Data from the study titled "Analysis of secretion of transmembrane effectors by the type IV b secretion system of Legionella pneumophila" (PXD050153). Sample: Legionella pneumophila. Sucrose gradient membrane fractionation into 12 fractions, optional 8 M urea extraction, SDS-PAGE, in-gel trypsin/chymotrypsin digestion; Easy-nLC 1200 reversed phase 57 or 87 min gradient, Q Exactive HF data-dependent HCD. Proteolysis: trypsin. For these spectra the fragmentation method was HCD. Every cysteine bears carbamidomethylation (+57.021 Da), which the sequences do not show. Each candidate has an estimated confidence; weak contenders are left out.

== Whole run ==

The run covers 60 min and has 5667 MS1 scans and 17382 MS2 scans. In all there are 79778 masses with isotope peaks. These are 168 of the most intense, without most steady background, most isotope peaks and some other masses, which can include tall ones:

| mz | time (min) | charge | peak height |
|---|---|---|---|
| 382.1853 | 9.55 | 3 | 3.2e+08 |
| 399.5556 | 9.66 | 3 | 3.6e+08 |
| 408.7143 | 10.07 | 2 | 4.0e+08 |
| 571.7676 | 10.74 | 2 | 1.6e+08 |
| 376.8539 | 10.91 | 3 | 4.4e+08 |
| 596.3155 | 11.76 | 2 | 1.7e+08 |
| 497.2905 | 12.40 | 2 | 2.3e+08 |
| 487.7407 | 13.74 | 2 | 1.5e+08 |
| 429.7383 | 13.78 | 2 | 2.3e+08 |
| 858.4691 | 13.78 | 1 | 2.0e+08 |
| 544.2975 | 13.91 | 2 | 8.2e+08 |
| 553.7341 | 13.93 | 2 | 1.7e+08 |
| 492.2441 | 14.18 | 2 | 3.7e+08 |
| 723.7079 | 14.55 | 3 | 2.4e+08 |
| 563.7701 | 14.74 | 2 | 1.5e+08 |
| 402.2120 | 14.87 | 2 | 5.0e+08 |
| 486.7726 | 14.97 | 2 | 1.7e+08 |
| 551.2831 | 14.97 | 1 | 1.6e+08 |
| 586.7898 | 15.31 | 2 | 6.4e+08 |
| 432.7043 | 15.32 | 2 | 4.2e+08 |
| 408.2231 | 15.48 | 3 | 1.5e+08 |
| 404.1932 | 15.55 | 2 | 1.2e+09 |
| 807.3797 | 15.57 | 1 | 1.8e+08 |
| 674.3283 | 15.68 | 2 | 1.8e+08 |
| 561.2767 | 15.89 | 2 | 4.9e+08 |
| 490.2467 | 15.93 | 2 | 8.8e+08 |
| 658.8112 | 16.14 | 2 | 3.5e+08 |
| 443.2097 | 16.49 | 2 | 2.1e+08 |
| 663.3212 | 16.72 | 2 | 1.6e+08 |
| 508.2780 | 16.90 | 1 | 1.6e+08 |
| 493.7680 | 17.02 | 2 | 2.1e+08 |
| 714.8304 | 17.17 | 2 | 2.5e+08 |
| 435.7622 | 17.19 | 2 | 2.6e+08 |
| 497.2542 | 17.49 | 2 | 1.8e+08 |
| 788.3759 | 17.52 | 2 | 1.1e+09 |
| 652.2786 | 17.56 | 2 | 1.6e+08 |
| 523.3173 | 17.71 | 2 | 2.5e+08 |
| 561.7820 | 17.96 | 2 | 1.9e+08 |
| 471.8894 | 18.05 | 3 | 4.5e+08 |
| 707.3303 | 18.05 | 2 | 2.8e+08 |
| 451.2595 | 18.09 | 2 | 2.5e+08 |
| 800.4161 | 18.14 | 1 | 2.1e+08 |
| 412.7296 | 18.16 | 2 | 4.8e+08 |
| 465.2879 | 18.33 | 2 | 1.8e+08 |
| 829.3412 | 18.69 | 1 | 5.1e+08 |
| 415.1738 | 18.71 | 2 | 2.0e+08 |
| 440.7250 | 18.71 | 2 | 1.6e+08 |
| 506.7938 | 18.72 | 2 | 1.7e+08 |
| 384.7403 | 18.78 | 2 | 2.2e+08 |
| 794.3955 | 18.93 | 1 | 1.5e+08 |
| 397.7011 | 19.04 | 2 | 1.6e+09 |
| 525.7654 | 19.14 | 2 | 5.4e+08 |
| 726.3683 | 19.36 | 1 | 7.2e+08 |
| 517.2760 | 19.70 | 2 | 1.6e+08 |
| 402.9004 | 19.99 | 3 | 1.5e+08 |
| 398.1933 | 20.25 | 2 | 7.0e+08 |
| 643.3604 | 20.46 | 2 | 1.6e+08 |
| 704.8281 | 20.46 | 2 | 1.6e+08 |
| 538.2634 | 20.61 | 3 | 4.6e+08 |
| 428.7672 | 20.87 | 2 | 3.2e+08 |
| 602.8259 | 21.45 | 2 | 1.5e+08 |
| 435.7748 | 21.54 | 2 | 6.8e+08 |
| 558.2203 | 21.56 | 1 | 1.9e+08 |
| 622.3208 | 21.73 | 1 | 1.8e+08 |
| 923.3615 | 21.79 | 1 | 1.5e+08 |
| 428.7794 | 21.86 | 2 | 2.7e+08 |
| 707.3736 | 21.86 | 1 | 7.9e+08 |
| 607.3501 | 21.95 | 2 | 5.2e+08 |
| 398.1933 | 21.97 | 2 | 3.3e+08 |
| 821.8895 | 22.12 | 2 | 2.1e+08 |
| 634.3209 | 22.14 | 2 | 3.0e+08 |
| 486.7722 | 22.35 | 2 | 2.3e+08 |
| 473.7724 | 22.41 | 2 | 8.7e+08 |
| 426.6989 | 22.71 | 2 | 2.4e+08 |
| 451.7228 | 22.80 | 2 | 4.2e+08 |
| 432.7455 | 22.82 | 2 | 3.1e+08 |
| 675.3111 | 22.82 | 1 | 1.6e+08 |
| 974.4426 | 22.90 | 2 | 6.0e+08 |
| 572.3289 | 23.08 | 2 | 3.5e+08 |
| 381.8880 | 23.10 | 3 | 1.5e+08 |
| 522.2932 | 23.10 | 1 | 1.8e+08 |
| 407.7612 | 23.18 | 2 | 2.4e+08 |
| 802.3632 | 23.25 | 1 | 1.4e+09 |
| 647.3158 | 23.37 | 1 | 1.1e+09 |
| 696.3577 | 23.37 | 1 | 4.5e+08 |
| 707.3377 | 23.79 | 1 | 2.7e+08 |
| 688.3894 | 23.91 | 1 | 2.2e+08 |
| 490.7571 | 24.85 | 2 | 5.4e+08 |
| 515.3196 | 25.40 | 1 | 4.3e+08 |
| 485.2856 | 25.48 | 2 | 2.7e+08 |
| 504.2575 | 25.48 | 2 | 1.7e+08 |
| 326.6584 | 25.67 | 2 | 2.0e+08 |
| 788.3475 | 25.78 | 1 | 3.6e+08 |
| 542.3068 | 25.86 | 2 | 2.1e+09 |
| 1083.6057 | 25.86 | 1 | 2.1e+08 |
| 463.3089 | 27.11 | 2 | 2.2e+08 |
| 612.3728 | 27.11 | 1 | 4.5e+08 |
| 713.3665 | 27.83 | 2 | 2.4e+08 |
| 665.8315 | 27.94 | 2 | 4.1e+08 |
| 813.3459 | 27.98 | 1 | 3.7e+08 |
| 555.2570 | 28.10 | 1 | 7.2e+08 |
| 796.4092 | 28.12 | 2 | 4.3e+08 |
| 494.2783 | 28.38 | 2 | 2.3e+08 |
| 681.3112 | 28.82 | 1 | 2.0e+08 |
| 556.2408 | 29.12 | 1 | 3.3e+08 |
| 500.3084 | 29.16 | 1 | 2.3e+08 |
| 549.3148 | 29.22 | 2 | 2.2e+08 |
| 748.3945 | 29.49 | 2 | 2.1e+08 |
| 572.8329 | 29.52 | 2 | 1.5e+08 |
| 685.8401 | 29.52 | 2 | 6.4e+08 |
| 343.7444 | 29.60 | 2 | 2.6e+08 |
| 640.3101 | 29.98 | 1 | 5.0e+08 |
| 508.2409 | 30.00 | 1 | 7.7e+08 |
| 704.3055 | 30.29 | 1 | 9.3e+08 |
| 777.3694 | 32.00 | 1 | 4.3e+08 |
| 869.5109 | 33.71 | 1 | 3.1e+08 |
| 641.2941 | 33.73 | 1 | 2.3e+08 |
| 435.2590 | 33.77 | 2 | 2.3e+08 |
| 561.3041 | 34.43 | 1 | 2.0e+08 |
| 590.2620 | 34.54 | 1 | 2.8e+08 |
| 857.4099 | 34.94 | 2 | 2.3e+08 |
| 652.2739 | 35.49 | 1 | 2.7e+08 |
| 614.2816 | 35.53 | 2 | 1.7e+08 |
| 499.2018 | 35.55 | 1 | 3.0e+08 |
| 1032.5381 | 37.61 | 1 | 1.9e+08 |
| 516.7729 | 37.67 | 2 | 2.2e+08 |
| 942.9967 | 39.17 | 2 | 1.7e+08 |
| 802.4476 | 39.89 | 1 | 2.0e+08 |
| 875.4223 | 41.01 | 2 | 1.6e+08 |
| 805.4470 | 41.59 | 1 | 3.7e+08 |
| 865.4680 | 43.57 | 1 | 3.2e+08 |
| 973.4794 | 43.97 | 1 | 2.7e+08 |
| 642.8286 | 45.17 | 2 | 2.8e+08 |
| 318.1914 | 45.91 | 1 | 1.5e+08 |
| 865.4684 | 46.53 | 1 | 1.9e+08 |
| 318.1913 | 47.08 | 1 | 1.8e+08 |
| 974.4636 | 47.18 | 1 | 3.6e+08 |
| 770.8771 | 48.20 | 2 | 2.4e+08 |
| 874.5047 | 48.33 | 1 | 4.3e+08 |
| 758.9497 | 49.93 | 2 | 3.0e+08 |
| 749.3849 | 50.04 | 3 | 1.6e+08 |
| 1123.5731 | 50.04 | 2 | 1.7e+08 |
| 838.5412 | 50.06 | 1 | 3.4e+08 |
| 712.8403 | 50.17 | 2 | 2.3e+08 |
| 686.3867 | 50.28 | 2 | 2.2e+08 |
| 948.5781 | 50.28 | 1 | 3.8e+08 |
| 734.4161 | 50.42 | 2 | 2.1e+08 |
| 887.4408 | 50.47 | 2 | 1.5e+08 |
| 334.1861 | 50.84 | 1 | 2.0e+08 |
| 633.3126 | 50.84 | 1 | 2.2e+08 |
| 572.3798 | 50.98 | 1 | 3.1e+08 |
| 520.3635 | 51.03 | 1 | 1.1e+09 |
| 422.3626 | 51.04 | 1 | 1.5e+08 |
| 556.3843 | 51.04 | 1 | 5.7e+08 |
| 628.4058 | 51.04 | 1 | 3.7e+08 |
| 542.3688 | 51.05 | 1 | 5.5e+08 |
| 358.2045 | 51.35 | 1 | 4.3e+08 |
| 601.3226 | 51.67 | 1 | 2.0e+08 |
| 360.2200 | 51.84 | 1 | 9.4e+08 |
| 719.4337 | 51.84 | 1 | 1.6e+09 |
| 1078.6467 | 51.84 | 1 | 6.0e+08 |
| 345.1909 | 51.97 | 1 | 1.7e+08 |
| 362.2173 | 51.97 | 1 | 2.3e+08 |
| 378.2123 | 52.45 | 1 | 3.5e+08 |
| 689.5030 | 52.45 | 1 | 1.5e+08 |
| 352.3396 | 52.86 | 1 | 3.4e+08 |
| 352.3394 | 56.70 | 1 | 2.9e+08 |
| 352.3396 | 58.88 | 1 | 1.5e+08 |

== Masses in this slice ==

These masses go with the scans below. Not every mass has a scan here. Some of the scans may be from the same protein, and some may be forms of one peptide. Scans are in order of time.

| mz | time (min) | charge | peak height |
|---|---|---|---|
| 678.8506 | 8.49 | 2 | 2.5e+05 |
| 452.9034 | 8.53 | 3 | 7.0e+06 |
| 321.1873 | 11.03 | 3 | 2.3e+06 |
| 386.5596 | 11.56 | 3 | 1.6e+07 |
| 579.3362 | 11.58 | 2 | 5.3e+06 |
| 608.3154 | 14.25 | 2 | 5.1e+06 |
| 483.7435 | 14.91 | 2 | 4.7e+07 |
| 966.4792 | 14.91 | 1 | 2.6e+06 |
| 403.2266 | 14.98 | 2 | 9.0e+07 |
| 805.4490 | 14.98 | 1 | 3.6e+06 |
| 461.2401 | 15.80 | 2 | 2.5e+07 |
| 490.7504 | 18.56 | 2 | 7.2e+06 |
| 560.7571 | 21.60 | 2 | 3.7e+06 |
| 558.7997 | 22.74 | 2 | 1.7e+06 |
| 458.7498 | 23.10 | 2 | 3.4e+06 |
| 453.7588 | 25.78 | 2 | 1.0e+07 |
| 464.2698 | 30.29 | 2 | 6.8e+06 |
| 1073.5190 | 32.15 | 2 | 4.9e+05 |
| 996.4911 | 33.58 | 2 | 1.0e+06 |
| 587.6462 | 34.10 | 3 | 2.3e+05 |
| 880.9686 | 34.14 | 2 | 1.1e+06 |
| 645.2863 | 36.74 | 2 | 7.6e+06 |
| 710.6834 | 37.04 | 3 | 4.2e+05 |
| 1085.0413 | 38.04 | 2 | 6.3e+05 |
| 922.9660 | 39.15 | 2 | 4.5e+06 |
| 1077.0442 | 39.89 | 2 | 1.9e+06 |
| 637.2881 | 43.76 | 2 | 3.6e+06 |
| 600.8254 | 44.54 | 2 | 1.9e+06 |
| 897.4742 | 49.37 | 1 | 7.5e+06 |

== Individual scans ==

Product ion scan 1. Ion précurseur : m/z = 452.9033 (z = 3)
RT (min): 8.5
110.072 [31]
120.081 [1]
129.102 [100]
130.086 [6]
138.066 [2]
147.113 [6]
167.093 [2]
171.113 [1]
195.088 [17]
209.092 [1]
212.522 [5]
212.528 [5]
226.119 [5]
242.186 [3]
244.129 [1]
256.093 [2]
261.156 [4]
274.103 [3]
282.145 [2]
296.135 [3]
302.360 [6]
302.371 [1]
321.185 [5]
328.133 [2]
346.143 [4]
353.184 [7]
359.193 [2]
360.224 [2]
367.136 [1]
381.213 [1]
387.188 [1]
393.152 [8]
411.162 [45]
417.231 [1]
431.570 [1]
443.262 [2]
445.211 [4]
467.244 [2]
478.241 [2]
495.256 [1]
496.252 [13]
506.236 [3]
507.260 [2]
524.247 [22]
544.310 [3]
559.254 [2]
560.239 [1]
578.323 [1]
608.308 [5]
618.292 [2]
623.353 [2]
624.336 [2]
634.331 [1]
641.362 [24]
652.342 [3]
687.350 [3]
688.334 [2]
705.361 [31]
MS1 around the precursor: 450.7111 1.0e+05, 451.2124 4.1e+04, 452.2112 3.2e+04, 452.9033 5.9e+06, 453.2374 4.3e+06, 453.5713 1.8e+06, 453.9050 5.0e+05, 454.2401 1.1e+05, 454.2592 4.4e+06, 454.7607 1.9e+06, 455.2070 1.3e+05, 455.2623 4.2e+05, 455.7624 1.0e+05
Peak identities:
ion	m/z
imm. H	110.072
y1-H2O	129.102
y1-NH3	130.086
y1	147.113
a2	167.093
b2	195.088
internal IK	242.186
y2-NH3	244.129
internal GTD-H2O	256.093
y2	261.156
internal GTD	274.103
b3	296.135
y6-CH4SO^2+	321.185
internal PTM[+15.9949]-H2O	328.133
internal PTM[+15.9949]	346.143
y6^2+	353.184
y3	360.224
internal GTDI	387.188
b4-H2O	393.152
b4	411.162
y7^2+	417.231
prec-CH4SO^3+	431.570
y4-CH4SO	443.262
internal PTM[+15.9949]V	445.211
a5	496.252
b5-H2O	506.236
y4	507.260
b5	524.247
y5-CH4SO	544.310
internal PTM[+15.9949]VN	559.254
y5	608.308
b6-H2O	634.331
y6-CH4SO	641.362
b6	652.342
y6-H2O	687.350
y6-NH3	688.334
y6	705.361
Top candidate: HGTDIKPTM[+15.9949]VNK - high
Protein: Cytochrome c oxidase subunit 2 (lpg2897, Q5ZRI4)

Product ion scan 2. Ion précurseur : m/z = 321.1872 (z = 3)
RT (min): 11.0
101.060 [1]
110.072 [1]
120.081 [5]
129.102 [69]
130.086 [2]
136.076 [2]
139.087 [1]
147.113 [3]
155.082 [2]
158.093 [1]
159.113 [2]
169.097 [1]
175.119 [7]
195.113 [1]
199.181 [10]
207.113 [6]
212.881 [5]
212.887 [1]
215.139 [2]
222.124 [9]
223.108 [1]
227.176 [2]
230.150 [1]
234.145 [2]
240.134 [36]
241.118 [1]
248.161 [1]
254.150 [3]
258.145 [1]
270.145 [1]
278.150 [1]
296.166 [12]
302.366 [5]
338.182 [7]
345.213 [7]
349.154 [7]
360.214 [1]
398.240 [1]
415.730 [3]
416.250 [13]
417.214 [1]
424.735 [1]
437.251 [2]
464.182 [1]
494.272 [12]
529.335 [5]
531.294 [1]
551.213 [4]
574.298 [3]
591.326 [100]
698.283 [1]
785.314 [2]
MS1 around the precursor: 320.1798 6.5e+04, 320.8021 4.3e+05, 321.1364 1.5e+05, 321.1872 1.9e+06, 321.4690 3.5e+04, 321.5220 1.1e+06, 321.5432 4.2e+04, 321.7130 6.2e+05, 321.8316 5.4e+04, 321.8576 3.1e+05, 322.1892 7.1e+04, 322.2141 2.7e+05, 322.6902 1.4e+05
Peak identities:
ion	m/z
imm. Y	136.076
internal PG	155.082
y1-NH3	158.093
y1	175.119
a2	215.139
internal EK-CO	230.150
internal EK-H2O	240.134
b5-H2O^2+	254.150
internal EK	258.145
y5^2+	296.166
y2	338.182
y6^2+	360.214
y7-H2O^2+	415.730
internal PGVY	417.214
y7^2+	424.735
y3	437.251
y4	494.272
y5-NH3	574.298
y5	591.326
Top candidate: IEKPGVYR - high
Protein: Cytochrome c oxidase subunit 2 (lpg2897, Q5ZRI4)

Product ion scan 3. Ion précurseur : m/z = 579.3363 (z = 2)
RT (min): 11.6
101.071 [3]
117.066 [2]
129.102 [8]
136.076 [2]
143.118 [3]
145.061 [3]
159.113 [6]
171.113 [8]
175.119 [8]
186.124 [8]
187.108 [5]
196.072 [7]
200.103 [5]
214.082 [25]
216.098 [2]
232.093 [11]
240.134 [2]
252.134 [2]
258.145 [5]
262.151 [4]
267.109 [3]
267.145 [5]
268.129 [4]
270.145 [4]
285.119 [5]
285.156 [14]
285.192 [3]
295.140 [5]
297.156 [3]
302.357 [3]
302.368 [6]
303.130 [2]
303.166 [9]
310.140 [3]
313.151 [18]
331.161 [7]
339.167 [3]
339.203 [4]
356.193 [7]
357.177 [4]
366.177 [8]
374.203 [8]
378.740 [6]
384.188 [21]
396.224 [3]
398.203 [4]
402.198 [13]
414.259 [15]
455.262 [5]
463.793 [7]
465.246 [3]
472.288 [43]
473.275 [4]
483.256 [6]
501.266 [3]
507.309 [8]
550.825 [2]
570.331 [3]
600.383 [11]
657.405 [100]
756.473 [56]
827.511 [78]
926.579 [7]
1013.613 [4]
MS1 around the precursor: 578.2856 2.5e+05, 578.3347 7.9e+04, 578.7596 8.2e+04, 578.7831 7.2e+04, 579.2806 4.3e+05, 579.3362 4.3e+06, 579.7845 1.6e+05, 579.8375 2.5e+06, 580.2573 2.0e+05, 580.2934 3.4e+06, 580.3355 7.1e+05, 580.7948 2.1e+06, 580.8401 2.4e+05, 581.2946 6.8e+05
Peak identities:
ion	m/z
a2	117.066
internal VA-CO	143.118
b2	145.061
internal SV-CO	159.113
internal VA	171.113
y1	175.119
internal GK	186.124
internal SV	187.108
b3-H2O	214.082
b3	232.093
internal SVA-H2O	240.134
internal SVA	258.145
y2	262.151
internal VGK	285.192
a4	303.166
b4-H2O	313.151
b4	331.161
a5	374.203
y7^2+	378.740
b5-H2O	384.188
b5	402.198
y8^2+	414.259
y4-NH3	455.262
y9^2+	463.793
y4	472.288
a6	473.275
b6-H2O	483.256
b6	501.266
y10^2+	507.309
y11^2+	550.825
prec-H2O^2+	570.331
y5	600.383
y6	657.405
y7	756.473
y8	827.511
y9	926.579
y10	1013.613
Top candidate: GSSVAVGKPISR - high
Protein: Cytochrome c oxidase subunit 2 (lpg2897, Q5ZRI4)

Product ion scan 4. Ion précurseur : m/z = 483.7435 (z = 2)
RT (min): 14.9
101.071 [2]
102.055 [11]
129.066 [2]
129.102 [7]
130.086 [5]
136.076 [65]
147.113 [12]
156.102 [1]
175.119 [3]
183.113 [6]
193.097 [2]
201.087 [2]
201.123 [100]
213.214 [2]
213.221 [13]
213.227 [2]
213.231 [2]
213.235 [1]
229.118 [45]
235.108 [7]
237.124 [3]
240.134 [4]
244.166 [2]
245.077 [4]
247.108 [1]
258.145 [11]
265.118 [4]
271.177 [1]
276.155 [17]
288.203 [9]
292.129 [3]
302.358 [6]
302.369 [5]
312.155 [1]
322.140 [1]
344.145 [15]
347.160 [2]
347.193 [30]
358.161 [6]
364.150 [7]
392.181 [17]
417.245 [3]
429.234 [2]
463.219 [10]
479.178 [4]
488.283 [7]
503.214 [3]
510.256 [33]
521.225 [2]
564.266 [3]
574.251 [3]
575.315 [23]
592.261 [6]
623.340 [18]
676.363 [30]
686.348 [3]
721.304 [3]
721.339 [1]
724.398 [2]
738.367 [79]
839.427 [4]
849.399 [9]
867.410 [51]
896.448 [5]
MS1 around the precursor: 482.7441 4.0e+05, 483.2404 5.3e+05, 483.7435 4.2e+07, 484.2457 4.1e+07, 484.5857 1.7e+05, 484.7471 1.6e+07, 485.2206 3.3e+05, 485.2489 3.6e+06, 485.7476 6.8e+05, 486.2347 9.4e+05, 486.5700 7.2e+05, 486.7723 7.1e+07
Peak identities:
ion	m/z
imm. E	102.055
y1-H2O	129.102
y1-NH3	130.086
imm. Y	136.076
y1	147.113
internal AE	201.087
a2	201.123
b2	229.118
internal YA	235.108
internal ED	245.077
y2-H2O	258.145
y2	276.155
b3	344.145
y3	347.193
internal EDI	358.161
internal YAE	364.150
internal DIY	392.181
internal DIYA	463.219
y4	510.256
internal EDIY	521.225
y5	623.340
y6-NH3	721.339
y6	738.367
y7-H2O	849.399
y7	867.410
Top candidate: VEDIYAEK - high
Protein: Cytochrome c oxidase subunit 2 (lpg2897, Q5ZRI4)

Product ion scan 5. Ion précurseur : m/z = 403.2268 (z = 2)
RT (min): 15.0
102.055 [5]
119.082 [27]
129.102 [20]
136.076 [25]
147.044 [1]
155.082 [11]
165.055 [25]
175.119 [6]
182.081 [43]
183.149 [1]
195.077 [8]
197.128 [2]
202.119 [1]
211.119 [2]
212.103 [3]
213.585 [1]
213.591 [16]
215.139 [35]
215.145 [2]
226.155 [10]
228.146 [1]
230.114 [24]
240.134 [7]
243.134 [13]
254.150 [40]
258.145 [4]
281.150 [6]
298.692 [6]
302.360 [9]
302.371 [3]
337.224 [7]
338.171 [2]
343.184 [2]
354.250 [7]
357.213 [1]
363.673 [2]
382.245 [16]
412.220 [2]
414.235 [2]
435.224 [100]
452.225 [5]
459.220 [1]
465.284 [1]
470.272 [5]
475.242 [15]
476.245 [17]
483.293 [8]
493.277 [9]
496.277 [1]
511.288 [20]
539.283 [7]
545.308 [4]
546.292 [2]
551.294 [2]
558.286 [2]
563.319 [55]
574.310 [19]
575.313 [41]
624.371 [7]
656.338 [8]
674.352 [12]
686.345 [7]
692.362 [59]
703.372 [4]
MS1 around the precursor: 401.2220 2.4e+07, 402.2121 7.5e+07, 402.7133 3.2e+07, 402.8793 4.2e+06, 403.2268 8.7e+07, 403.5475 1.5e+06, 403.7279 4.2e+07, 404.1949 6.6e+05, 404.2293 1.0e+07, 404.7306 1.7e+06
Relative to scan 2, this peptide measures about 156.10 Da lighter. Moved by the same mass: scan 2's y2 to 182.081 (y1 here), y3 to 281.150 (y2 here), y4 to 338.171 (y3 here), y5 to 435.224 (y4 here).
Peak identities:
ion	m/z
imm. E	102.055
imm. Y	136.076
internal PG	155.082
y1	182.081
a2	215.139
internal KP	226.155
internal EK-H2O	240.134
b2	243.134
b5-H2O^2+	254.150
internal EK	258.145
y2	281.150
y3	338.171
internal KPGV	382.245
internal EKPG	412.220
y4	435.224
y5-NH3	546.292
y5	563.319
b6	624.371
y6-H2O	674.352
y6	692.362
Top candidate: IEKPGVY - high
Protein: Cytochrome c oxidase subunit 2 (lpg2897, Q5ZRI4)

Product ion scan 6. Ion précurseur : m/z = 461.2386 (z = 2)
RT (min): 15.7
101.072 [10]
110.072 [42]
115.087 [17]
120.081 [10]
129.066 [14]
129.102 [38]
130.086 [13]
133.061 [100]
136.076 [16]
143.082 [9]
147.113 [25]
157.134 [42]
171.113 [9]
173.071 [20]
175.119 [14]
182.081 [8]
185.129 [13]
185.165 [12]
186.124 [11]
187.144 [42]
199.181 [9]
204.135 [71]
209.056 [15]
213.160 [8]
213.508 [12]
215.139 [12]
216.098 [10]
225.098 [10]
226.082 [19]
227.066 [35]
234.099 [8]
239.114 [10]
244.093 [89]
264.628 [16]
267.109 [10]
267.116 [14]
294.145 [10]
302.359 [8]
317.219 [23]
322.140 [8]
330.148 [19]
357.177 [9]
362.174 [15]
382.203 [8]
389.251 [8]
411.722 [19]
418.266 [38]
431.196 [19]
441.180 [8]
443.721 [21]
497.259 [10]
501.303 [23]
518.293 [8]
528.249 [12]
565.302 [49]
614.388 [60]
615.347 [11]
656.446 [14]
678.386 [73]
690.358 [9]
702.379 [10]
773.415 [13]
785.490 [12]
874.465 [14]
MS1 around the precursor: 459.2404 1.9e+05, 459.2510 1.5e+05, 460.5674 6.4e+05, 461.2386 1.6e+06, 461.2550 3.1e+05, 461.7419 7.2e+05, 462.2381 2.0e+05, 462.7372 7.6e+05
Peak identities:
ion	m/z
imm. Q	101.072
y1-H2O	129.102
y1-NH3	130.086
y1	147.113
y2-H2O	186.124
y2	204.135
a2	216.098
b2-H2O	226.082
b2-NH3	227.066
b2	244.093
y3	317.219
b3	357.177
internal LM[+15.9949]T	362.174
y4	418.266
y5-CH4SO	501.303
y5	565.302
y6-CH4SO	614.388
y6	678.386
Top candidate: DQLM[+15.9949]TLGK - high
Protein: Cytochrome c oxidase subunit 2 (lpg2897, Q5ZRI4)

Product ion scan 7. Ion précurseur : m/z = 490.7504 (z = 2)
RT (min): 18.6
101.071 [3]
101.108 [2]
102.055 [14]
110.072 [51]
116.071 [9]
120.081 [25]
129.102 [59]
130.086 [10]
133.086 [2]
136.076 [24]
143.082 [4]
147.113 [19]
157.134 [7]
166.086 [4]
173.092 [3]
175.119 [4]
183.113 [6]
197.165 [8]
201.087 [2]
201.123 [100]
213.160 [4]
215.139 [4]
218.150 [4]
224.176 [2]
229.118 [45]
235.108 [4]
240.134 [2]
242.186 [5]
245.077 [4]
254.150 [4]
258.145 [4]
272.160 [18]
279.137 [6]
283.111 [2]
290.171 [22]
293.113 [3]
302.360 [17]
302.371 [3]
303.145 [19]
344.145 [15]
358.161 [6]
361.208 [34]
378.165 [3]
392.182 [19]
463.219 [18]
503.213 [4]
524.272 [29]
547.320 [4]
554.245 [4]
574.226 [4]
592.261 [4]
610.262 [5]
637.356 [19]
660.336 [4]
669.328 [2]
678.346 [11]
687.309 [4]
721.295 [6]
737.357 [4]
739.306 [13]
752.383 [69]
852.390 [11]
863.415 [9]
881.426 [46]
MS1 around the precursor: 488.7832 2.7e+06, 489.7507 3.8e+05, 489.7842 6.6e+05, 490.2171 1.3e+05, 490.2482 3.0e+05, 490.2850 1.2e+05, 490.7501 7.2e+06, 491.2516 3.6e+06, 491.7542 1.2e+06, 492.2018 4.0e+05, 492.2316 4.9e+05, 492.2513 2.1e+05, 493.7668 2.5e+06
Compared with scan 4, the neutral mass is about 14.01 Da heavier. Shared peaks include that scan's b2, b3 and y1. Moved by the same mass: scan 4's y2 to 290.171, y3 to 361.208, y4 to 524.272, y5 to 637.356, y6 to 752.383.
Peak identities:
ion	m/z
imm. K	101.108
imm. E	102.055
y1-H2O	129.102
y1-NH3	130.086
imm. Y	136.076
y1	147.113
a2	201.123
b2	229.118
internal YA	235.108
internal ED	245.077
y2-H2O	272.160
y2	290.171
b3	344.145
internal EDI	358.161
y3	361.208
internal YAE[+14.0157]	378.165
internal DIY	392.182
internal DIYA	463.219
y4	524.272
y5	637.356
y6	752.383
y7-H2O	863.415
y7	881.426
Top candidate: VEDIYAE[+14.0157]K - fairly high
Protein: Cytochrome c oxidase subunit 2 (lpg2897, Q5ZRI4)

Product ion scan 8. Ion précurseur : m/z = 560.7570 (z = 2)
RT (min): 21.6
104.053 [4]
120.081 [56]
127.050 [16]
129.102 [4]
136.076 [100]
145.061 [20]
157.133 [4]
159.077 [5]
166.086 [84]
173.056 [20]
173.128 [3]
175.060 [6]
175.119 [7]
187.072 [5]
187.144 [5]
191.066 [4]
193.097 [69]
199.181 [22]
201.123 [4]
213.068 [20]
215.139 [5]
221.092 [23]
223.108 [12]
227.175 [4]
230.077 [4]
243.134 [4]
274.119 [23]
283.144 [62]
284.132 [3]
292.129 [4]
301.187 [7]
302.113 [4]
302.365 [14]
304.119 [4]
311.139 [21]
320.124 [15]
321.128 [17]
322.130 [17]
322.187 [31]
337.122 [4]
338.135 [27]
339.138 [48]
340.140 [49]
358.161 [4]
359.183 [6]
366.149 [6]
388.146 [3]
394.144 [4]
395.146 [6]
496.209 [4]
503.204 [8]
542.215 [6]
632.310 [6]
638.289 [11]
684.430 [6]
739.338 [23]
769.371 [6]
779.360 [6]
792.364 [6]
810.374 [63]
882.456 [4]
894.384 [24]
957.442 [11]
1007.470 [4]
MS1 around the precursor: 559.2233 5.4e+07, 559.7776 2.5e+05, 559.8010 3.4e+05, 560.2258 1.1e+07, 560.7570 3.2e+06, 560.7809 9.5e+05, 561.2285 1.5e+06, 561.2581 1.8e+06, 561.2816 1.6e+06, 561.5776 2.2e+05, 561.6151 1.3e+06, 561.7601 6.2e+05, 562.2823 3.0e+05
Peak identities:
ion	m/z
imm. F	120.081
imm. Y	136.076
y1	175.119
a2	283.144
b2	311.139
y2	322.187
y5	638.289
y6	739.338
y7-H2O	792.364
y7	810.374
y8	957.442
Top candidate: YFATNSDFR - high
Protein: Phosphatase (JBJ86_01250, A0AAN5PFH2)

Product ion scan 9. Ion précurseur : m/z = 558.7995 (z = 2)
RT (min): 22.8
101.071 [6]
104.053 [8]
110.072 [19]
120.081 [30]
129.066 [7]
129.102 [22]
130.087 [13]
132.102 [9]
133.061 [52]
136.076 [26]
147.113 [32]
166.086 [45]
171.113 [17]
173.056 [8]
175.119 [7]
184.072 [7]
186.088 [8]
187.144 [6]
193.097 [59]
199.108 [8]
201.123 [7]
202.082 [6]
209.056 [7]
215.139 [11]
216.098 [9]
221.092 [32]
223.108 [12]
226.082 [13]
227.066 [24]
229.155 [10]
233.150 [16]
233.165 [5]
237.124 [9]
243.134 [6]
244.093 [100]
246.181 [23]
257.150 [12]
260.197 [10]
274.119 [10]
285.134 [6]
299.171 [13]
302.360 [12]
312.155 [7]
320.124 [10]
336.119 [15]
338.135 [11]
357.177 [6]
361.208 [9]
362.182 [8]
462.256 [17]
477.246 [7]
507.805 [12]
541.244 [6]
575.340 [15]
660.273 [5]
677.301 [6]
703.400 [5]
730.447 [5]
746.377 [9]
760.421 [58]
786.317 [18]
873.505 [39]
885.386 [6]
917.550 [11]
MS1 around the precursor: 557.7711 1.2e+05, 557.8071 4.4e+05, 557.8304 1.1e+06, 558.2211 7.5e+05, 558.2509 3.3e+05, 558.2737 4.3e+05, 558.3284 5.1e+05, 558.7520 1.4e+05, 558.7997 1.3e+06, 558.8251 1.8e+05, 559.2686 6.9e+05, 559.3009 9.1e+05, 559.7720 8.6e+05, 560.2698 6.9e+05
Peak identities:
ion	m/z
imm. Q	101.071
y1-H2O	129.102
y1-NH3	130.087
y1	147.113
a2	216.098
b2-H2O	226.082
b2-NH3	227.066
y2-NH3	229.155
b2	244.093
y2	246.181
internal QLG	299.171
b3	357.177
y3	361.208
y4	462.256
y5	575.340
y6	703.400
y7	760.421
y8	873.505
Top candidate: DQLGQITDVK - high
Protein: Outer-membrane lipoprotein carrier protein (lolA, Q5X4E7)

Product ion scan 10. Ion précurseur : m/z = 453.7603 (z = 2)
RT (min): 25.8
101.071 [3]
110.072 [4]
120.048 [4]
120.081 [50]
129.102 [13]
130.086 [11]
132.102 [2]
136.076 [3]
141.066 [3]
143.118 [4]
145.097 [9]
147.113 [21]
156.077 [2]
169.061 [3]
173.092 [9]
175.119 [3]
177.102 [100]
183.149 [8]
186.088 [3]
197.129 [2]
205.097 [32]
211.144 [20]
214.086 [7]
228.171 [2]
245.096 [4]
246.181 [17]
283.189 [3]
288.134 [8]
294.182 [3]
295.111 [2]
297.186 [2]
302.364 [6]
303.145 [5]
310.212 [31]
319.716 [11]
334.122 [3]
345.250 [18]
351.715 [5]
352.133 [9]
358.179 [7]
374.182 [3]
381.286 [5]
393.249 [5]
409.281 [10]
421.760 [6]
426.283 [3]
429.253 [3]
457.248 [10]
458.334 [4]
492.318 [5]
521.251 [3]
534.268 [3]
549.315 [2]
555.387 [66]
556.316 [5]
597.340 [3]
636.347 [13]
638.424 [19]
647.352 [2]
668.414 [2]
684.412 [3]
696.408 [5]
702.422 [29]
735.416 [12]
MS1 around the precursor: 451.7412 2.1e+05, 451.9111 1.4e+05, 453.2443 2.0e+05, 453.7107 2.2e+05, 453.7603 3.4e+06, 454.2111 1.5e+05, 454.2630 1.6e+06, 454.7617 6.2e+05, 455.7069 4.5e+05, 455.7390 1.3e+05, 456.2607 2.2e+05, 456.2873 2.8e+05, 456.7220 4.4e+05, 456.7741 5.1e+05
Peak identities:
ion	m/z
imm. F	120.081
y1-H2O	129.102
y1-NH3	130.086
y1	147.113
a2	177.102
internal PI-CO	183.149
b2	205.097
internal PI	211.144
y2-H2O	228.171
internal M[+15.9949]P	245.096
y2	246.181
b3-CH4SO	288.134
internal FM[+15.9949]	295.111
internal PIV	310.212
y6-CH4SO^2+	319.716
b3-H2O	334.122
y3	345.250
y6^2+	351.715
b3	352.133
internal M[+15.9949]PI	358.179
internal PIVV	409.281
prec-CH4SO^2+	421.760
internal M[+15.9949]PIV	457.248
y4	458.334
y5	555.387
b6-CH4SO	597.340
y6-CH4SO	638.424
b7-CH4SO	696.408
y6	702.422
Top candidate: GFM[+15.9949]PIVVK - high
Protein: Cytochrome c oxidase subunit 2 (lpg2897, Q5ZRI4)

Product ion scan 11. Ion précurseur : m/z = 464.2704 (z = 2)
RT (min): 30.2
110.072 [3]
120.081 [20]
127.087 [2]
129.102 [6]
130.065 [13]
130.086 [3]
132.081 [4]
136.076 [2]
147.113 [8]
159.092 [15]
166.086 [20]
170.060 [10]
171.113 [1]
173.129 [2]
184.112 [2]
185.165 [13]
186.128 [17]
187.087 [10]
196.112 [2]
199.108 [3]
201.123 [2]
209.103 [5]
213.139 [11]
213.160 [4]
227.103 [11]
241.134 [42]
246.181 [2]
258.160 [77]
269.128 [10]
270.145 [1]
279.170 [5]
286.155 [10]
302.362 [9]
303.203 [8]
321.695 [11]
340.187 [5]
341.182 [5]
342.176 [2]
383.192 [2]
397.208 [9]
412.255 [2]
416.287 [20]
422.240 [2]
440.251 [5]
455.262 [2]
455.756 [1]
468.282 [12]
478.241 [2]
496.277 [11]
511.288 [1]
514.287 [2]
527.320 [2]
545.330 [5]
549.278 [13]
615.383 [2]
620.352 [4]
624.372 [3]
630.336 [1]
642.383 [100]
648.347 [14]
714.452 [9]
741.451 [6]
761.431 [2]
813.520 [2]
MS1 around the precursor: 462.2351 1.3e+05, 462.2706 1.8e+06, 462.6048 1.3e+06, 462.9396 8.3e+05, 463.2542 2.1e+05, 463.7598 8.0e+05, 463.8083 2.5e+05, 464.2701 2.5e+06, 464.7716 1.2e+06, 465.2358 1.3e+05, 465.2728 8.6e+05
Peak identities:
ion	m/z
y1-H2O	129.102
y1-NH3	130.086
y1	147.113
imm. W	159.092
internal LG	171.113
internal PE-CO	199.108
internal PE	227.103
y2	246.181
a2	258.160
b2	286.155
y3	303.203
y6^2+	321.695
internal PEL	340.187
internal PELG	397.208
y4	416.287
prec-H2O^2+	455.262
prec-NH3^2+	455.756
internal PELGV	496.277
y5-H2O	527.320
y5	545.330
y6-H2O	624.372
y6	642.383
y7	741.451
Top candidate: WVPELGVK - high
Protein: Cytochrome c oxidase subunit 2 (lpg2897, Q5ZRI4)

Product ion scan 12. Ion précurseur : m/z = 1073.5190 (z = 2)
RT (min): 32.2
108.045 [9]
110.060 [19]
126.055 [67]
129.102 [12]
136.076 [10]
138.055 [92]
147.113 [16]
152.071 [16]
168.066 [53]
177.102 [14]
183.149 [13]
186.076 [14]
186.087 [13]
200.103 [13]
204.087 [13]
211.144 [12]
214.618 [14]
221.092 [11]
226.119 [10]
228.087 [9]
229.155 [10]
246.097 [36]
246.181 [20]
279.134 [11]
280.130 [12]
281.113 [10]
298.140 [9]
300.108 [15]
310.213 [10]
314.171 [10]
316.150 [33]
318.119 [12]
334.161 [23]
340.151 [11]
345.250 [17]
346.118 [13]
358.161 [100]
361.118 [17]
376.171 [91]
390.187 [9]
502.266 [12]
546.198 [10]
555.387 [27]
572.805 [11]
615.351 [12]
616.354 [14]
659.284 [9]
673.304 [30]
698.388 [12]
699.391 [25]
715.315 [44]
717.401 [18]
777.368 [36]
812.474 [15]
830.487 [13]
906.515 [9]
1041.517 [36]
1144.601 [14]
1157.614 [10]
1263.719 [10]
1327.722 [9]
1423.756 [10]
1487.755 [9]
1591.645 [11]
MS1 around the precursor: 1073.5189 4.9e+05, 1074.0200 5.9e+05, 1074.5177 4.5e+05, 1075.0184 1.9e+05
Against scan 10, the neutral mass is about 1239.52 Da heavier. The peaks in common include that scan's y1, y2, y3 and y5. Moved by the same mass: scan 10's b3 to 1591.645 (b14 here).
Peak identities:
ion	m/z
y1-H2O	129.102
y1	147.113
b2	186.087
y2-NH3	229.155
y2	246.181
y3	345.250
b3	346.118
b5	546.198
y5	555.387
b6	659.284
y8	906.515
prec-CH4SO^2+	1041.517
y10	1157.614
y12-CH4SO	1263.719
y12	1327.722
y13-CH4SO	1423.756
y13	1487.755
b14	1591.645
Top candidate: GQCAELCGINHGFM[+15.9949]PIVVK - fairly high
Protein: Cytochrome c oxidase subunit 2 (lpg2897, Q5ZRI4)

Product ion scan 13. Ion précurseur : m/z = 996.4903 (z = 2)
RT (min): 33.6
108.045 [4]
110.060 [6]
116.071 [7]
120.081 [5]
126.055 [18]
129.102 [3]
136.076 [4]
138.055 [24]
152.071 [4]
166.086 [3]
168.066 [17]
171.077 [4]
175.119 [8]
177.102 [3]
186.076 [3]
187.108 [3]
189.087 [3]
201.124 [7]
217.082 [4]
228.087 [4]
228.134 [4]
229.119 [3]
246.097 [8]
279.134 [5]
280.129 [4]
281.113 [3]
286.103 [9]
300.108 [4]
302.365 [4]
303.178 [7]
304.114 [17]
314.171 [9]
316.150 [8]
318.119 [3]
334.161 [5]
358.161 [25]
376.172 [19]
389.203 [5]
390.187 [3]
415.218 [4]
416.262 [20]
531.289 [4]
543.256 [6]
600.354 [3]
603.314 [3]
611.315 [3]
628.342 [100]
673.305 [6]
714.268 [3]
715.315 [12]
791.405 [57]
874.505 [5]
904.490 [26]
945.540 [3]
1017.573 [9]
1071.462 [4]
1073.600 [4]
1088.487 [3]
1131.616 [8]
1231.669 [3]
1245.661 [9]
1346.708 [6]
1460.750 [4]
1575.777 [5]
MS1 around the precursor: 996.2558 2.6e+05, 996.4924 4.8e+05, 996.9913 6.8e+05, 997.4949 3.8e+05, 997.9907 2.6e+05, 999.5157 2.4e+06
Peak identities:
ion	m/z
imm. Y	136.076
b2-H2O	171.077
y1	175.119
b2	189.087
internal DI-CO	201.124
internal TD	217.082
internal NL	228.134
internal DI	229.119
b3-H2O	286.103
y2	303.178
b3	304.114
y3	416.262
y4	531.289
y5-NH3	611.315
y5	628.342
y6	791.405
y7	904.490
y8	1017.573
b10-NH3	1071.462
b10	1088.487
y9	1131.616
y10	1245.661
y11	1346.708
y12	1460.750
y13	1575.777
Top candidate: STDIDNTNNLLYPDIQR - high
Protein: Phosphatase (JBJ86_01250, A0AAN5PFH2)

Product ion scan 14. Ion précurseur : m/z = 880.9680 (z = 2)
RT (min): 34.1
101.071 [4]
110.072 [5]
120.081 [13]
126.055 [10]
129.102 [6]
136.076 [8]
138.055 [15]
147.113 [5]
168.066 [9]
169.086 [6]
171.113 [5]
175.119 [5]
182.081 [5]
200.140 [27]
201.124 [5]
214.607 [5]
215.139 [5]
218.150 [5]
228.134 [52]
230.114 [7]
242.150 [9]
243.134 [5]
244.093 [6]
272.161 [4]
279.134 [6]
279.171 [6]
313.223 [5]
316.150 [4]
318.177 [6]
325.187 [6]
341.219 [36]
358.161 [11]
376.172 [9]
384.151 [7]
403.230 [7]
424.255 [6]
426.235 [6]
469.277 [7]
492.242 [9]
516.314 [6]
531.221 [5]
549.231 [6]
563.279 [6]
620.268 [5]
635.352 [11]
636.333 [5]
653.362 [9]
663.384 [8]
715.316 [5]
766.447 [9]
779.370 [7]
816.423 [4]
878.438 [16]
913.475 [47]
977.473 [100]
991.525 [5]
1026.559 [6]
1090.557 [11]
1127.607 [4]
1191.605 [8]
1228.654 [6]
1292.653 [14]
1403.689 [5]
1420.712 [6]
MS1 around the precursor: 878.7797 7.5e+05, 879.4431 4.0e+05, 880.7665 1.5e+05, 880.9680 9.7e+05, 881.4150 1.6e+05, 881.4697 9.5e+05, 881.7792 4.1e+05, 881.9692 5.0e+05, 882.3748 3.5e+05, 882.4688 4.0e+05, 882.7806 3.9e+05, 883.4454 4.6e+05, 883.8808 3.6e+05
Peak identities:
ion	m/z
imm. Q	101.071
y1-H2O	129.102
y1	147.113
a2	200.140
internal TI	215.139
b2	228.134
internal QT	230.114
internal LQ	242.150
a3	313.223
b3	341.219
b4	469.277
y5	492.242
y6	563.279
b6-H2O	653.362
b7-H2O	766.447
y9-CH4SO	816.423
y10-CH4SO	913.475
y10	977.473
y11-CH4SO	1026.559
y11	1090.557
y12-CH4SO	1127.607
y12	1191.605
y13-CH4SO	1228.654
y13	1292.653
y14-NH3	1403.689
y14	1420.712
Top candidate: NLLQTTIPGM[+15.9949]LAGSNSK - high
Protein: Phosphatase (JBJ86_01250, A0AAN5PFH2)

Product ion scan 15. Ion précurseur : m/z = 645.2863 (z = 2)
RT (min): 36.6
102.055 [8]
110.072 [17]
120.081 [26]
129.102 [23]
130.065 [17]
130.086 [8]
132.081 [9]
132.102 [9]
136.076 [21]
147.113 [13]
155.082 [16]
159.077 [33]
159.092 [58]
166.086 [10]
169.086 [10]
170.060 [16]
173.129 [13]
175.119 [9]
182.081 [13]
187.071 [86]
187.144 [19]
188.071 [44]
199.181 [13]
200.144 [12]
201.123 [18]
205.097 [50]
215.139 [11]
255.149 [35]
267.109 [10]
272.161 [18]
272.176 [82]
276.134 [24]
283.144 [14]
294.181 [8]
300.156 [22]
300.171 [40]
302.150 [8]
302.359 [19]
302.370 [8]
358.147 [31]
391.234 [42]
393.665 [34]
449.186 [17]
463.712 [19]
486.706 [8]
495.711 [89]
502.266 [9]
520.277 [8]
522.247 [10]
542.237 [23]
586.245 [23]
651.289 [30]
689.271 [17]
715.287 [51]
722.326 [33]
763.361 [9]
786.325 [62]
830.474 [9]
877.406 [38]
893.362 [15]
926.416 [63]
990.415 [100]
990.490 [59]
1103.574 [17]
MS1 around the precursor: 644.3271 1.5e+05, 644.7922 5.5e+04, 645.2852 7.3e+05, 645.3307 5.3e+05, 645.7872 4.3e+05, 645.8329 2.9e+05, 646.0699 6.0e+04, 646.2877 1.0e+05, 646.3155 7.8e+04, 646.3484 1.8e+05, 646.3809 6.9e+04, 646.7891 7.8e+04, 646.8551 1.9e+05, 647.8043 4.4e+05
Peak identities:
ion	m/z
imm. E	102.055
imm. H	110.072
imm. F	120.081
a2	159.077
imm. W	159.092
b2	187.071
y1	205.097
a3	272.161
y2	276.134
b3	300.156
internal PGF	302.150
internal PGFM[+15.9949]	449.186
y8-CH4SO^2+	463.712
y8-H2O^2+	486.706
y8^2+	495.711
y4	542.237
internal PGFM[+15.9949]H	586.245
y5	689.271
internal PGFM[+15.9949]HE	715.287
y7	893.362
y8-CH4SO	926.416
y8	990.415
Top candidate: DAIPGFM[+15.9949]HEAW - high
Protein: Cytochrome c oxidase subunit 2 (lpg2897, Q5ZRI4)

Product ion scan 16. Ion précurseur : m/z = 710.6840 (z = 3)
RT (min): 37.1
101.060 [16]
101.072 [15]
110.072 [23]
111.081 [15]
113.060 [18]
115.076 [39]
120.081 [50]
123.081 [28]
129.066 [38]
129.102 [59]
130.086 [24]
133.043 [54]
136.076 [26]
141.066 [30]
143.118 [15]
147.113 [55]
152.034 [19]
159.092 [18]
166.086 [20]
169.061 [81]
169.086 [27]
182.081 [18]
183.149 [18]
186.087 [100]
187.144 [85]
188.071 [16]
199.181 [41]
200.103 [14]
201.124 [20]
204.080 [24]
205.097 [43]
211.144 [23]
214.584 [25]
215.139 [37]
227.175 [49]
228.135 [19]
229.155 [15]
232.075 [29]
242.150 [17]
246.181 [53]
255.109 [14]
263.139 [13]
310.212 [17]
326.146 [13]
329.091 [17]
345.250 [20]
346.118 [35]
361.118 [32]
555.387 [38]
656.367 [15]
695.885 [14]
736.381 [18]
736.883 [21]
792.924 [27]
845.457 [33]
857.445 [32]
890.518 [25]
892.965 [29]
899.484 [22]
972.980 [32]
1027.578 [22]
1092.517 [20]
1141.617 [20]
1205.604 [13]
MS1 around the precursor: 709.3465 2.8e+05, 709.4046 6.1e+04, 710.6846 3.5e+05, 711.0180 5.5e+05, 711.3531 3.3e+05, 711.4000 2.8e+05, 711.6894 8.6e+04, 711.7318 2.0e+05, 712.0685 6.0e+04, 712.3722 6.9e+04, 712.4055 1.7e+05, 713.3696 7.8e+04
Relative to scan 12, this peptide measures about 15.99 Da lighter. Shared peaks include scan 12's b2, b3, y1, y2, y3 and y5. Moved by the same mass: that scan's y8 to 890.518, y10 to 1141.617.
Peak identities:
ion	m/z
imm. Q	101.072
imm. H	110.072
imm. F	120.081
y1-H2O	129.102
y1-NH3	130.086
imm. C(cam)	133.043
y1	147.113
b2-NH3	169.061
b2	186.087
y2-NH3	229.155
y2	246.181
internal PIV	310.212
b3-NH3	329.091
y3	345.250
b3	346.118
internal CAE	361.118
y5	555.387
y12^2+	656.367
y13^2+	736.381
y13^2+ isotope	736.883
y14^2+	792.924
y15^2+	857.445
y8	890.518
y16^2+	892.965
y17^2+	972.980
y9	1027.578
y10	1141.617
Top candidate: GQCAELCGINHGFMPIVVK - high
Protein: Cytochrome c oxidase subunit 2 (lpg2897, Q5ZRI4)

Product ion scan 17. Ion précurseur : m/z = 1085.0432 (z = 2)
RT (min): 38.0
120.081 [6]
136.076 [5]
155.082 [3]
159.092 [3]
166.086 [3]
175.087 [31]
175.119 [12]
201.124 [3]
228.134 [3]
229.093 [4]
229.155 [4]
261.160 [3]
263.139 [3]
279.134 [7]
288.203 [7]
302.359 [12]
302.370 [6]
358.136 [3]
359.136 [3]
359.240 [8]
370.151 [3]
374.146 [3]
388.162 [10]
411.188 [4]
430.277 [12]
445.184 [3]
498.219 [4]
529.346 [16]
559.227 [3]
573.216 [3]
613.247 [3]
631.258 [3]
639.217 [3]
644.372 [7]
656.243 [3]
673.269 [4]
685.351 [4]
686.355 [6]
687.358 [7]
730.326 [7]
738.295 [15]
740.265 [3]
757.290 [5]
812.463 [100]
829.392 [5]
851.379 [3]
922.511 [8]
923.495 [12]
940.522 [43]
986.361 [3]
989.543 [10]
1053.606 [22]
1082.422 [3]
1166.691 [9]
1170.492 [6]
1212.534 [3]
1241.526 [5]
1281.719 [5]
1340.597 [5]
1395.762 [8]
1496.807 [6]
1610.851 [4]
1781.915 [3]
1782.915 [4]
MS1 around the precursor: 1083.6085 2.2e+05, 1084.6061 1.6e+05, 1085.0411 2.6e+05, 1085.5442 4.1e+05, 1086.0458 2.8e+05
Peak identities:
ion	m/z
imm. W	159.092
y1	175.119
internal NN	229.093
y2	288.203
y3	359.240
b3-H2O	370.151
internal W[+15.9949]GN	374.146
b3	388.162
y4	430.277
b4	445.184
y5	529.346
b5	559.227
y6	644.372
b6-NH3	656.243
b6	673.269
b7-NH3	757.290
y8	812.463
y9-H2O	922.511
y9-NH3	923.495
y9	940.522
b9-NH3	986.361
y10	1053.606
y11	1166.691
b11-NH3	1212.534
y12	1281.719
b12-NH3	1340.597
y13	1395.762
y14	1496.807
y15	1610.851
y17	1781.915
y17 isotope	1782.915
Top candidate: NAW[+15.9949]GNNTNDLIQPADVAALR - medium
Protein: Cytochrome c oxidase subunit 2 (lpg2897, Q5ZRI4), if the peptide is right

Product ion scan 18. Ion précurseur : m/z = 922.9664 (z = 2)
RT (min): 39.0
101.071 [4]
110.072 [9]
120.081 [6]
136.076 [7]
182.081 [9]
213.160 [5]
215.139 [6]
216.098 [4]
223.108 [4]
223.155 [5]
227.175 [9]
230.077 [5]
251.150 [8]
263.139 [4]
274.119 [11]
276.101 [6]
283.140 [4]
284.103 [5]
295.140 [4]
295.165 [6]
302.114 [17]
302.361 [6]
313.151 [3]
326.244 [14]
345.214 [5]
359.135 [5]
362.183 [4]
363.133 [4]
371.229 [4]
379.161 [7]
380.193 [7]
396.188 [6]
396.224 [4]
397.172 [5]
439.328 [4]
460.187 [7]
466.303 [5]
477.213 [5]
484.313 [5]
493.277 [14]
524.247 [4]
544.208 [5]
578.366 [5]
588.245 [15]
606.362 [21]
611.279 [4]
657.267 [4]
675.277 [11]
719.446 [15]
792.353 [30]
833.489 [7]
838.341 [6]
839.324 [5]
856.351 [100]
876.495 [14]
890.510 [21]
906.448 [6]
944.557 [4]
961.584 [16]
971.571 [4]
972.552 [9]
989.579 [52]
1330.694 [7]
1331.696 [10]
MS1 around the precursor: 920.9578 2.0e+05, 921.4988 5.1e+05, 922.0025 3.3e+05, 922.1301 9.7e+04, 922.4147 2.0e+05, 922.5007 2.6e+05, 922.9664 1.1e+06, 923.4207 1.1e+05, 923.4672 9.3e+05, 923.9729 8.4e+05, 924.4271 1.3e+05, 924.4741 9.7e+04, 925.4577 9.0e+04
Peak identities:
ion	m/z
imm. Q	101.071
imm. H	110.072
imm. Y	136.076
y1	182.081
internal QS	216.098
a2	223.155
internal LL	227.175
b2	251.150
internal M[+15.9949]Q	276.101
internal PGSA	313.151
b3-H2O	362.183
internal M[+15.9949]QS	363.133
y3-H2O	379.161
b3	380.193
y3	397.172
internal PGSAM[+15.9949]	460.187
b4	493.277
y4	544.208
a5	578.366
internal PGSAM[+15.9949]Q	588.245
b5	606.362
b6	719.446
y8-CH4SO	792.353
b7	833.489
y8-H2O	838.341
y8-NH3	839.324
y8	856.351
b8	890.510
a9	961.584
b9-H2O	971.571
b9-NH3	972.552
b9	989.579
Top candidate: HIELLLNGVPGSAM[+15.9949]QSY - high
Protein: Cytochrome c oxidase subunit 2 (lpg2897, Q5ZRI4)

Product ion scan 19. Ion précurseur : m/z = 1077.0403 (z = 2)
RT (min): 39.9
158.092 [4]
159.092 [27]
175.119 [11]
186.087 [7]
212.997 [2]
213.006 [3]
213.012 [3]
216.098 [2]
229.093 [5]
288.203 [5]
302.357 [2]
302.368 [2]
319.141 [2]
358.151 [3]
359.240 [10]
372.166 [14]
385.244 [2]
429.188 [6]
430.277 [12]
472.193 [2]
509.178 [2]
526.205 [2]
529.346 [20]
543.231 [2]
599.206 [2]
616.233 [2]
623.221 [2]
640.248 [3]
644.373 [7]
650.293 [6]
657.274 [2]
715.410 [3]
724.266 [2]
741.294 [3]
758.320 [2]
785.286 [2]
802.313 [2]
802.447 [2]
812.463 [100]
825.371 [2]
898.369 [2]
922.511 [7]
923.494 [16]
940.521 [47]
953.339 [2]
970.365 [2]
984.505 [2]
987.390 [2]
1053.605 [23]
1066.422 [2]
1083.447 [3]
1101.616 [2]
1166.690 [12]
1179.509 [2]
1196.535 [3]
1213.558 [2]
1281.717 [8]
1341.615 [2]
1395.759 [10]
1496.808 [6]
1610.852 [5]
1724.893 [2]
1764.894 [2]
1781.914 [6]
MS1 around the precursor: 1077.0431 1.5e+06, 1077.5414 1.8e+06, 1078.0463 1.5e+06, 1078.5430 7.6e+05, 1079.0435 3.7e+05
Peak identities:
ion	m/z
a2	158.092
imm. W	159.092
y1	175.119
b2	186.087
internal NT	216.098
internal NN	229.093
y2	288.203
internal WGN	358.151
y3	359.240
b3	372.166
b4	429.188
y4	430.277
internal WGNN	472.193
b5-NH3	526.205
y5	529.346
b5	543.231
b6-NH3	640.248
y6	644.373
b6	657.274
y7	715.410
b7-NH3	741.294
b7	758.320
y8	812.463
y9-H2O	922.511
y9-NH3	923.494
y9	940.521
b9-NH3	970.365
y18^2+	984.505
b9	987.390
y10	1053.605
b10-NH3	1083.447
y11	1166.690
b11-NH3	1196.535
b11	1213.558
y12	1281.717
b12	1341.615
y13	1395.759
y14	1496.808
y15	1610.852
y16	1724.893
y17-NH3	1764.894
y17	1781.914
Top candidate: NAWGNNTNDLIQPADVAALR - high
Protein: Cytochrome c oxidase subunit 2 (lpg2897, Q5ZRI4)

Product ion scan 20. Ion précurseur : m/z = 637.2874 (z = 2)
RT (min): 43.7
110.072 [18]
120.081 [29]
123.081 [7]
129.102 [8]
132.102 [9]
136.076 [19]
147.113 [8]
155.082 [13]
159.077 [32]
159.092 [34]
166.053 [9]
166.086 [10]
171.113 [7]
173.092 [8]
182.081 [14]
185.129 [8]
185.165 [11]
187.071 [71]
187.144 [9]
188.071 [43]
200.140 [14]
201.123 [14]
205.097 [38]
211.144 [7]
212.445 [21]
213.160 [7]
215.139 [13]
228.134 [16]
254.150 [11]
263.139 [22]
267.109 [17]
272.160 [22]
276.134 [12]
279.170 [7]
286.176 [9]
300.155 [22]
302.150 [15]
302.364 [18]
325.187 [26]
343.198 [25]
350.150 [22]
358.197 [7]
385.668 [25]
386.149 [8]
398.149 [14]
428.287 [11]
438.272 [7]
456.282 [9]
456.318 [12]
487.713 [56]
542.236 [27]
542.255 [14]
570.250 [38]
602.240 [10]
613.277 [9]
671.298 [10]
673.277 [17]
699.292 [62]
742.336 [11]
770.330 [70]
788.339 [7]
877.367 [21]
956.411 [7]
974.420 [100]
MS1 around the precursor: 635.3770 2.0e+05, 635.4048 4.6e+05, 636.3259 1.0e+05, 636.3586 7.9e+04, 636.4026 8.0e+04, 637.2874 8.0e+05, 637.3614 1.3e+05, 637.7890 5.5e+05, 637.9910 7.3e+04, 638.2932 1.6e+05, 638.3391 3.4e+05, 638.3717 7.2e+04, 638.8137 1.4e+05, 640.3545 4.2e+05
Against scan 15, the neutral mass is about 16.00 Da lighter. The peaks in common include that scan's b2, b3, y1, y2 and y4. Moved by the same mass, divided by the ion's charge: that scan's y5 to 673.277, y7 to 877.367, y8 to 974.420, y8^2+ to 487.713.
Peak identities:
ion	m/z
imm. H	110.072
imm. F	120.081
a2	159.077
imm. W	159.092
b2	187.071
y1	205.097
a3	272.160
y2	276.134
b3	300.155
internal PGF	302.150
internal MHE	398.149
y8^2+	487.713
y4	542.236
internal PGFMH	570.250
y5	673.277
internal PGFMHE	699.292
y7	877.367
y8-H2O	956.411
y8	974.420
Top candidate: DAIPGFMHEAW - high
Protein: Cytochrome c oxidase subunit 2 (lpg2897, Q5ZRI4)

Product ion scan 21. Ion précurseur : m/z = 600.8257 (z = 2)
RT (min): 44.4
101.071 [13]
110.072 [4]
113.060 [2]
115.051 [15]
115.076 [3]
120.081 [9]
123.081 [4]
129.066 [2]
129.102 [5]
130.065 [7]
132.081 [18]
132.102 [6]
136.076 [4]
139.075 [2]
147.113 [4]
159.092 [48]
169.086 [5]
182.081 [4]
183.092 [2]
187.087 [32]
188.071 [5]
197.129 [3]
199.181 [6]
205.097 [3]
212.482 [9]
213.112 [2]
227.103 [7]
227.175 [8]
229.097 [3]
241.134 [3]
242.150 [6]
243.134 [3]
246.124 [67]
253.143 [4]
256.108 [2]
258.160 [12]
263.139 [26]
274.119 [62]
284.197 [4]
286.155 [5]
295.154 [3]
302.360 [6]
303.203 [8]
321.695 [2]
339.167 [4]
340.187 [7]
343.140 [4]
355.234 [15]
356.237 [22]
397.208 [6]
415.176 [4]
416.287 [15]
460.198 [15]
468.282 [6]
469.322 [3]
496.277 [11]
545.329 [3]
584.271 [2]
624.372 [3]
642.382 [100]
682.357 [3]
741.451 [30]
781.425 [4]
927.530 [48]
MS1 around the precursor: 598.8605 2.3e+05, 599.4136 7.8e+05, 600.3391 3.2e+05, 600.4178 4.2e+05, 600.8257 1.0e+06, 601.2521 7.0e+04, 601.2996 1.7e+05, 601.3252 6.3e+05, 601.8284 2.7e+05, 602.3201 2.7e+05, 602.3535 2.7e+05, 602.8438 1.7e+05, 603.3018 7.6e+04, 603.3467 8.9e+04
Against scan 11, the neutral mass is about 273.11 Da heavier. The peaks in common include scan 11's y1, y3, y4, y5, y6, y6^2+ and y7.
Peak identities:
ion	m/z
y1-H2O	129.102
y1	147.113
imm. W	159.092
internal VP	197.129
internal PE	227.103
internal EL	243.134
a2	246.124
b2-H2O	256.108
internal WV-CO	258.160
b2	274.119
internal WV	286.155
y3	303.203
y6^2+	321.695
internal PEL	340.187
internal PELG	397.208
y4	416.287
b3	460.198
internal PELGV	496.277
y5	545.329
y6-H2O	624.372
y6	642.382
y7	741.451
y8	927.530
Top candidate: SWWVPELGVK - high
Protein: Cytochrome c oxidase subunit 2 (lpg2897, Q5ZRI4)

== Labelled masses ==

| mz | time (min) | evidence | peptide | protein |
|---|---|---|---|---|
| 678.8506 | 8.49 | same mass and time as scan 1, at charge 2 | HGTDIKPTM[+15.9949]VNK | Cytochrome c oxidase subunit 2 (Q5ZRI4) |
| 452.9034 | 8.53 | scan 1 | HGTDIKPTM[+15.9949]VNK | Cytochrome c oxidase subunit 2 (Q5ZRI4) |
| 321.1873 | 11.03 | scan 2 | IEKPGVYR | Cytochrome c oxidase subunit 2 (Q5ZRI4) |
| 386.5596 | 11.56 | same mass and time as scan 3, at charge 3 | GSSVAVGKPISR | Cytochrome c oxidase subunit 2 (Q5ZRI4) |
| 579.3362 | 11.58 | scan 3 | GSSVAVGKPISR | Cytochrome c oxidase subunit 2 (Q5ZRI4) |
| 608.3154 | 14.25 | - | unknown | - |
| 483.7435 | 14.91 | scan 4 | VEDIYAEK | Cytochrome c oxidase subunit 2 (Q5ZRI4) |
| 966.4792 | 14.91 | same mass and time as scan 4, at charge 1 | VEDIYAEK | Cytochrome c oxidase subunit 2 (Q5ZRI4) |
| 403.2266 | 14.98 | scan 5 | IEKPGVY | Cytochrome c oxidase subunit 2 (Q5ZRI4) |
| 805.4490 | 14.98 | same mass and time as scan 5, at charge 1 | IEKPGVY | Cytochrome c oxidase subunit 2 (Q5ZRI4) |
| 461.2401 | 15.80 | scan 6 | DQLM[+15.9949]TLGK | Cytochrome c oxidase subunit 2 (Q5ZRI4) |
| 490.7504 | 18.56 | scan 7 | VEDIYAE[+14.0157]K | Cytochrome c oxidase subunit 2 (Q5ZRI4) |
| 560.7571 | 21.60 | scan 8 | YFATNSDFR | Phosphatase (A0AAN5PFH2) |
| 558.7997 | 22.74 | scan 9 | DQLGQITDVK | lolA |
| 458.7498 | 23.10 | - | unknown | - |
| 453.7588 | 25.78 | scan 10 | GFM[+15.9949]PIVVK | Cytochrome c oxidase subunit 2 (Q5ZRI4) |
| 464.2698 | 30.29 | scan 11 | WVPELGVK | Cytochrome c oxidase subunit 2 (Q5ZRI4) |
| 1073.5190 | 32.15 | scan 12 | GQCAELCGINHGFM[+15.9949]PIVVK | Cytochrome c oxidase subunit 2 (Q5ZRI4) |
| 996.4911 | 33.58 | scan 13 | STDIDNTNNLLYPDIQR | Phosphatase (A0AAN5PFH2) |
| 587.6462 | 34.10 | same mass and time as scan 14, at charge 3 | NLLQTTIPGM[+15.9949]LAGSNSK | Phosphatase (A0AAN5PFH2) |
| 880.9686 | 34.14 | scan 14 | NLLQTTIPGM[+15.9949]LAGSNSK | Phosphatase (A0AAN5PFH2) |
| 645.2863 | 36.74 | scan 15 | DAIPGFM[+15.9949]HEAW | Cytochrome c oxidase subunit 2 (Q5ZRI4) |
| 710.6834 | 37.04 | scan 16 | GQCAELCGINHGFMPIVVK | Cytochrome c oxidase subunit 2 (Q5ZRI4) |
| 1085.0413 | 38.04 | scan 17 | NAW[+15.9949]GNNTNDLIQPADVAALR (uncertain) | Cytochrome c oxidase subunit 2 (Q5ZRI4), if the peptide is right |
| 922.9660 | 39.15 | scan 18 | HIELLLNGVPGSAM[+15.9949]QSY | Cytochrome c oxidase subunit 2 (Q5ZRI4) |
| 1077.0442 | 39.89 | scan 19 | NAWGNNTNDLIQPADVAALR | Cytochrome c oxidase subunit 2 (Q5ZRI4) |
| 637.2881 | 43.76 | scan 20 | DAIPGFMHEAW | Cytochrome c oxidase subunit 2 (Q5ZRI4) |
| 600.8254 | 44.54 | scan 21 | SWWVPELGVK | Cytochrome c oxidase subunit 2 (Q5ZRI4) |
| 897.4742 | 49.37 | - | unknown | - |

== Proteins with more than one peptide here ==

- Scans 1, 2, 3, 4, 5, 6, 7, 10, 11, 12, 15, 16, 18, 19, 20 and 21: 13 peptides of Cytochrome c oxidase subunit 2 (lpg2897, Q5ZRI4). These scans cover residues 196-205, 207-217, 220-246, 263-270, 283-290, 317-345 and 363-394 of its 401 residues. Scan 17 may belong here too.
- Scans 8, 13 and 14: 3 peptides of Phosphatase (JBJ86_01250, A0AAN5PFH2). These scans cover residues 133-149, 238-246 and 262-278 of its 278 residues.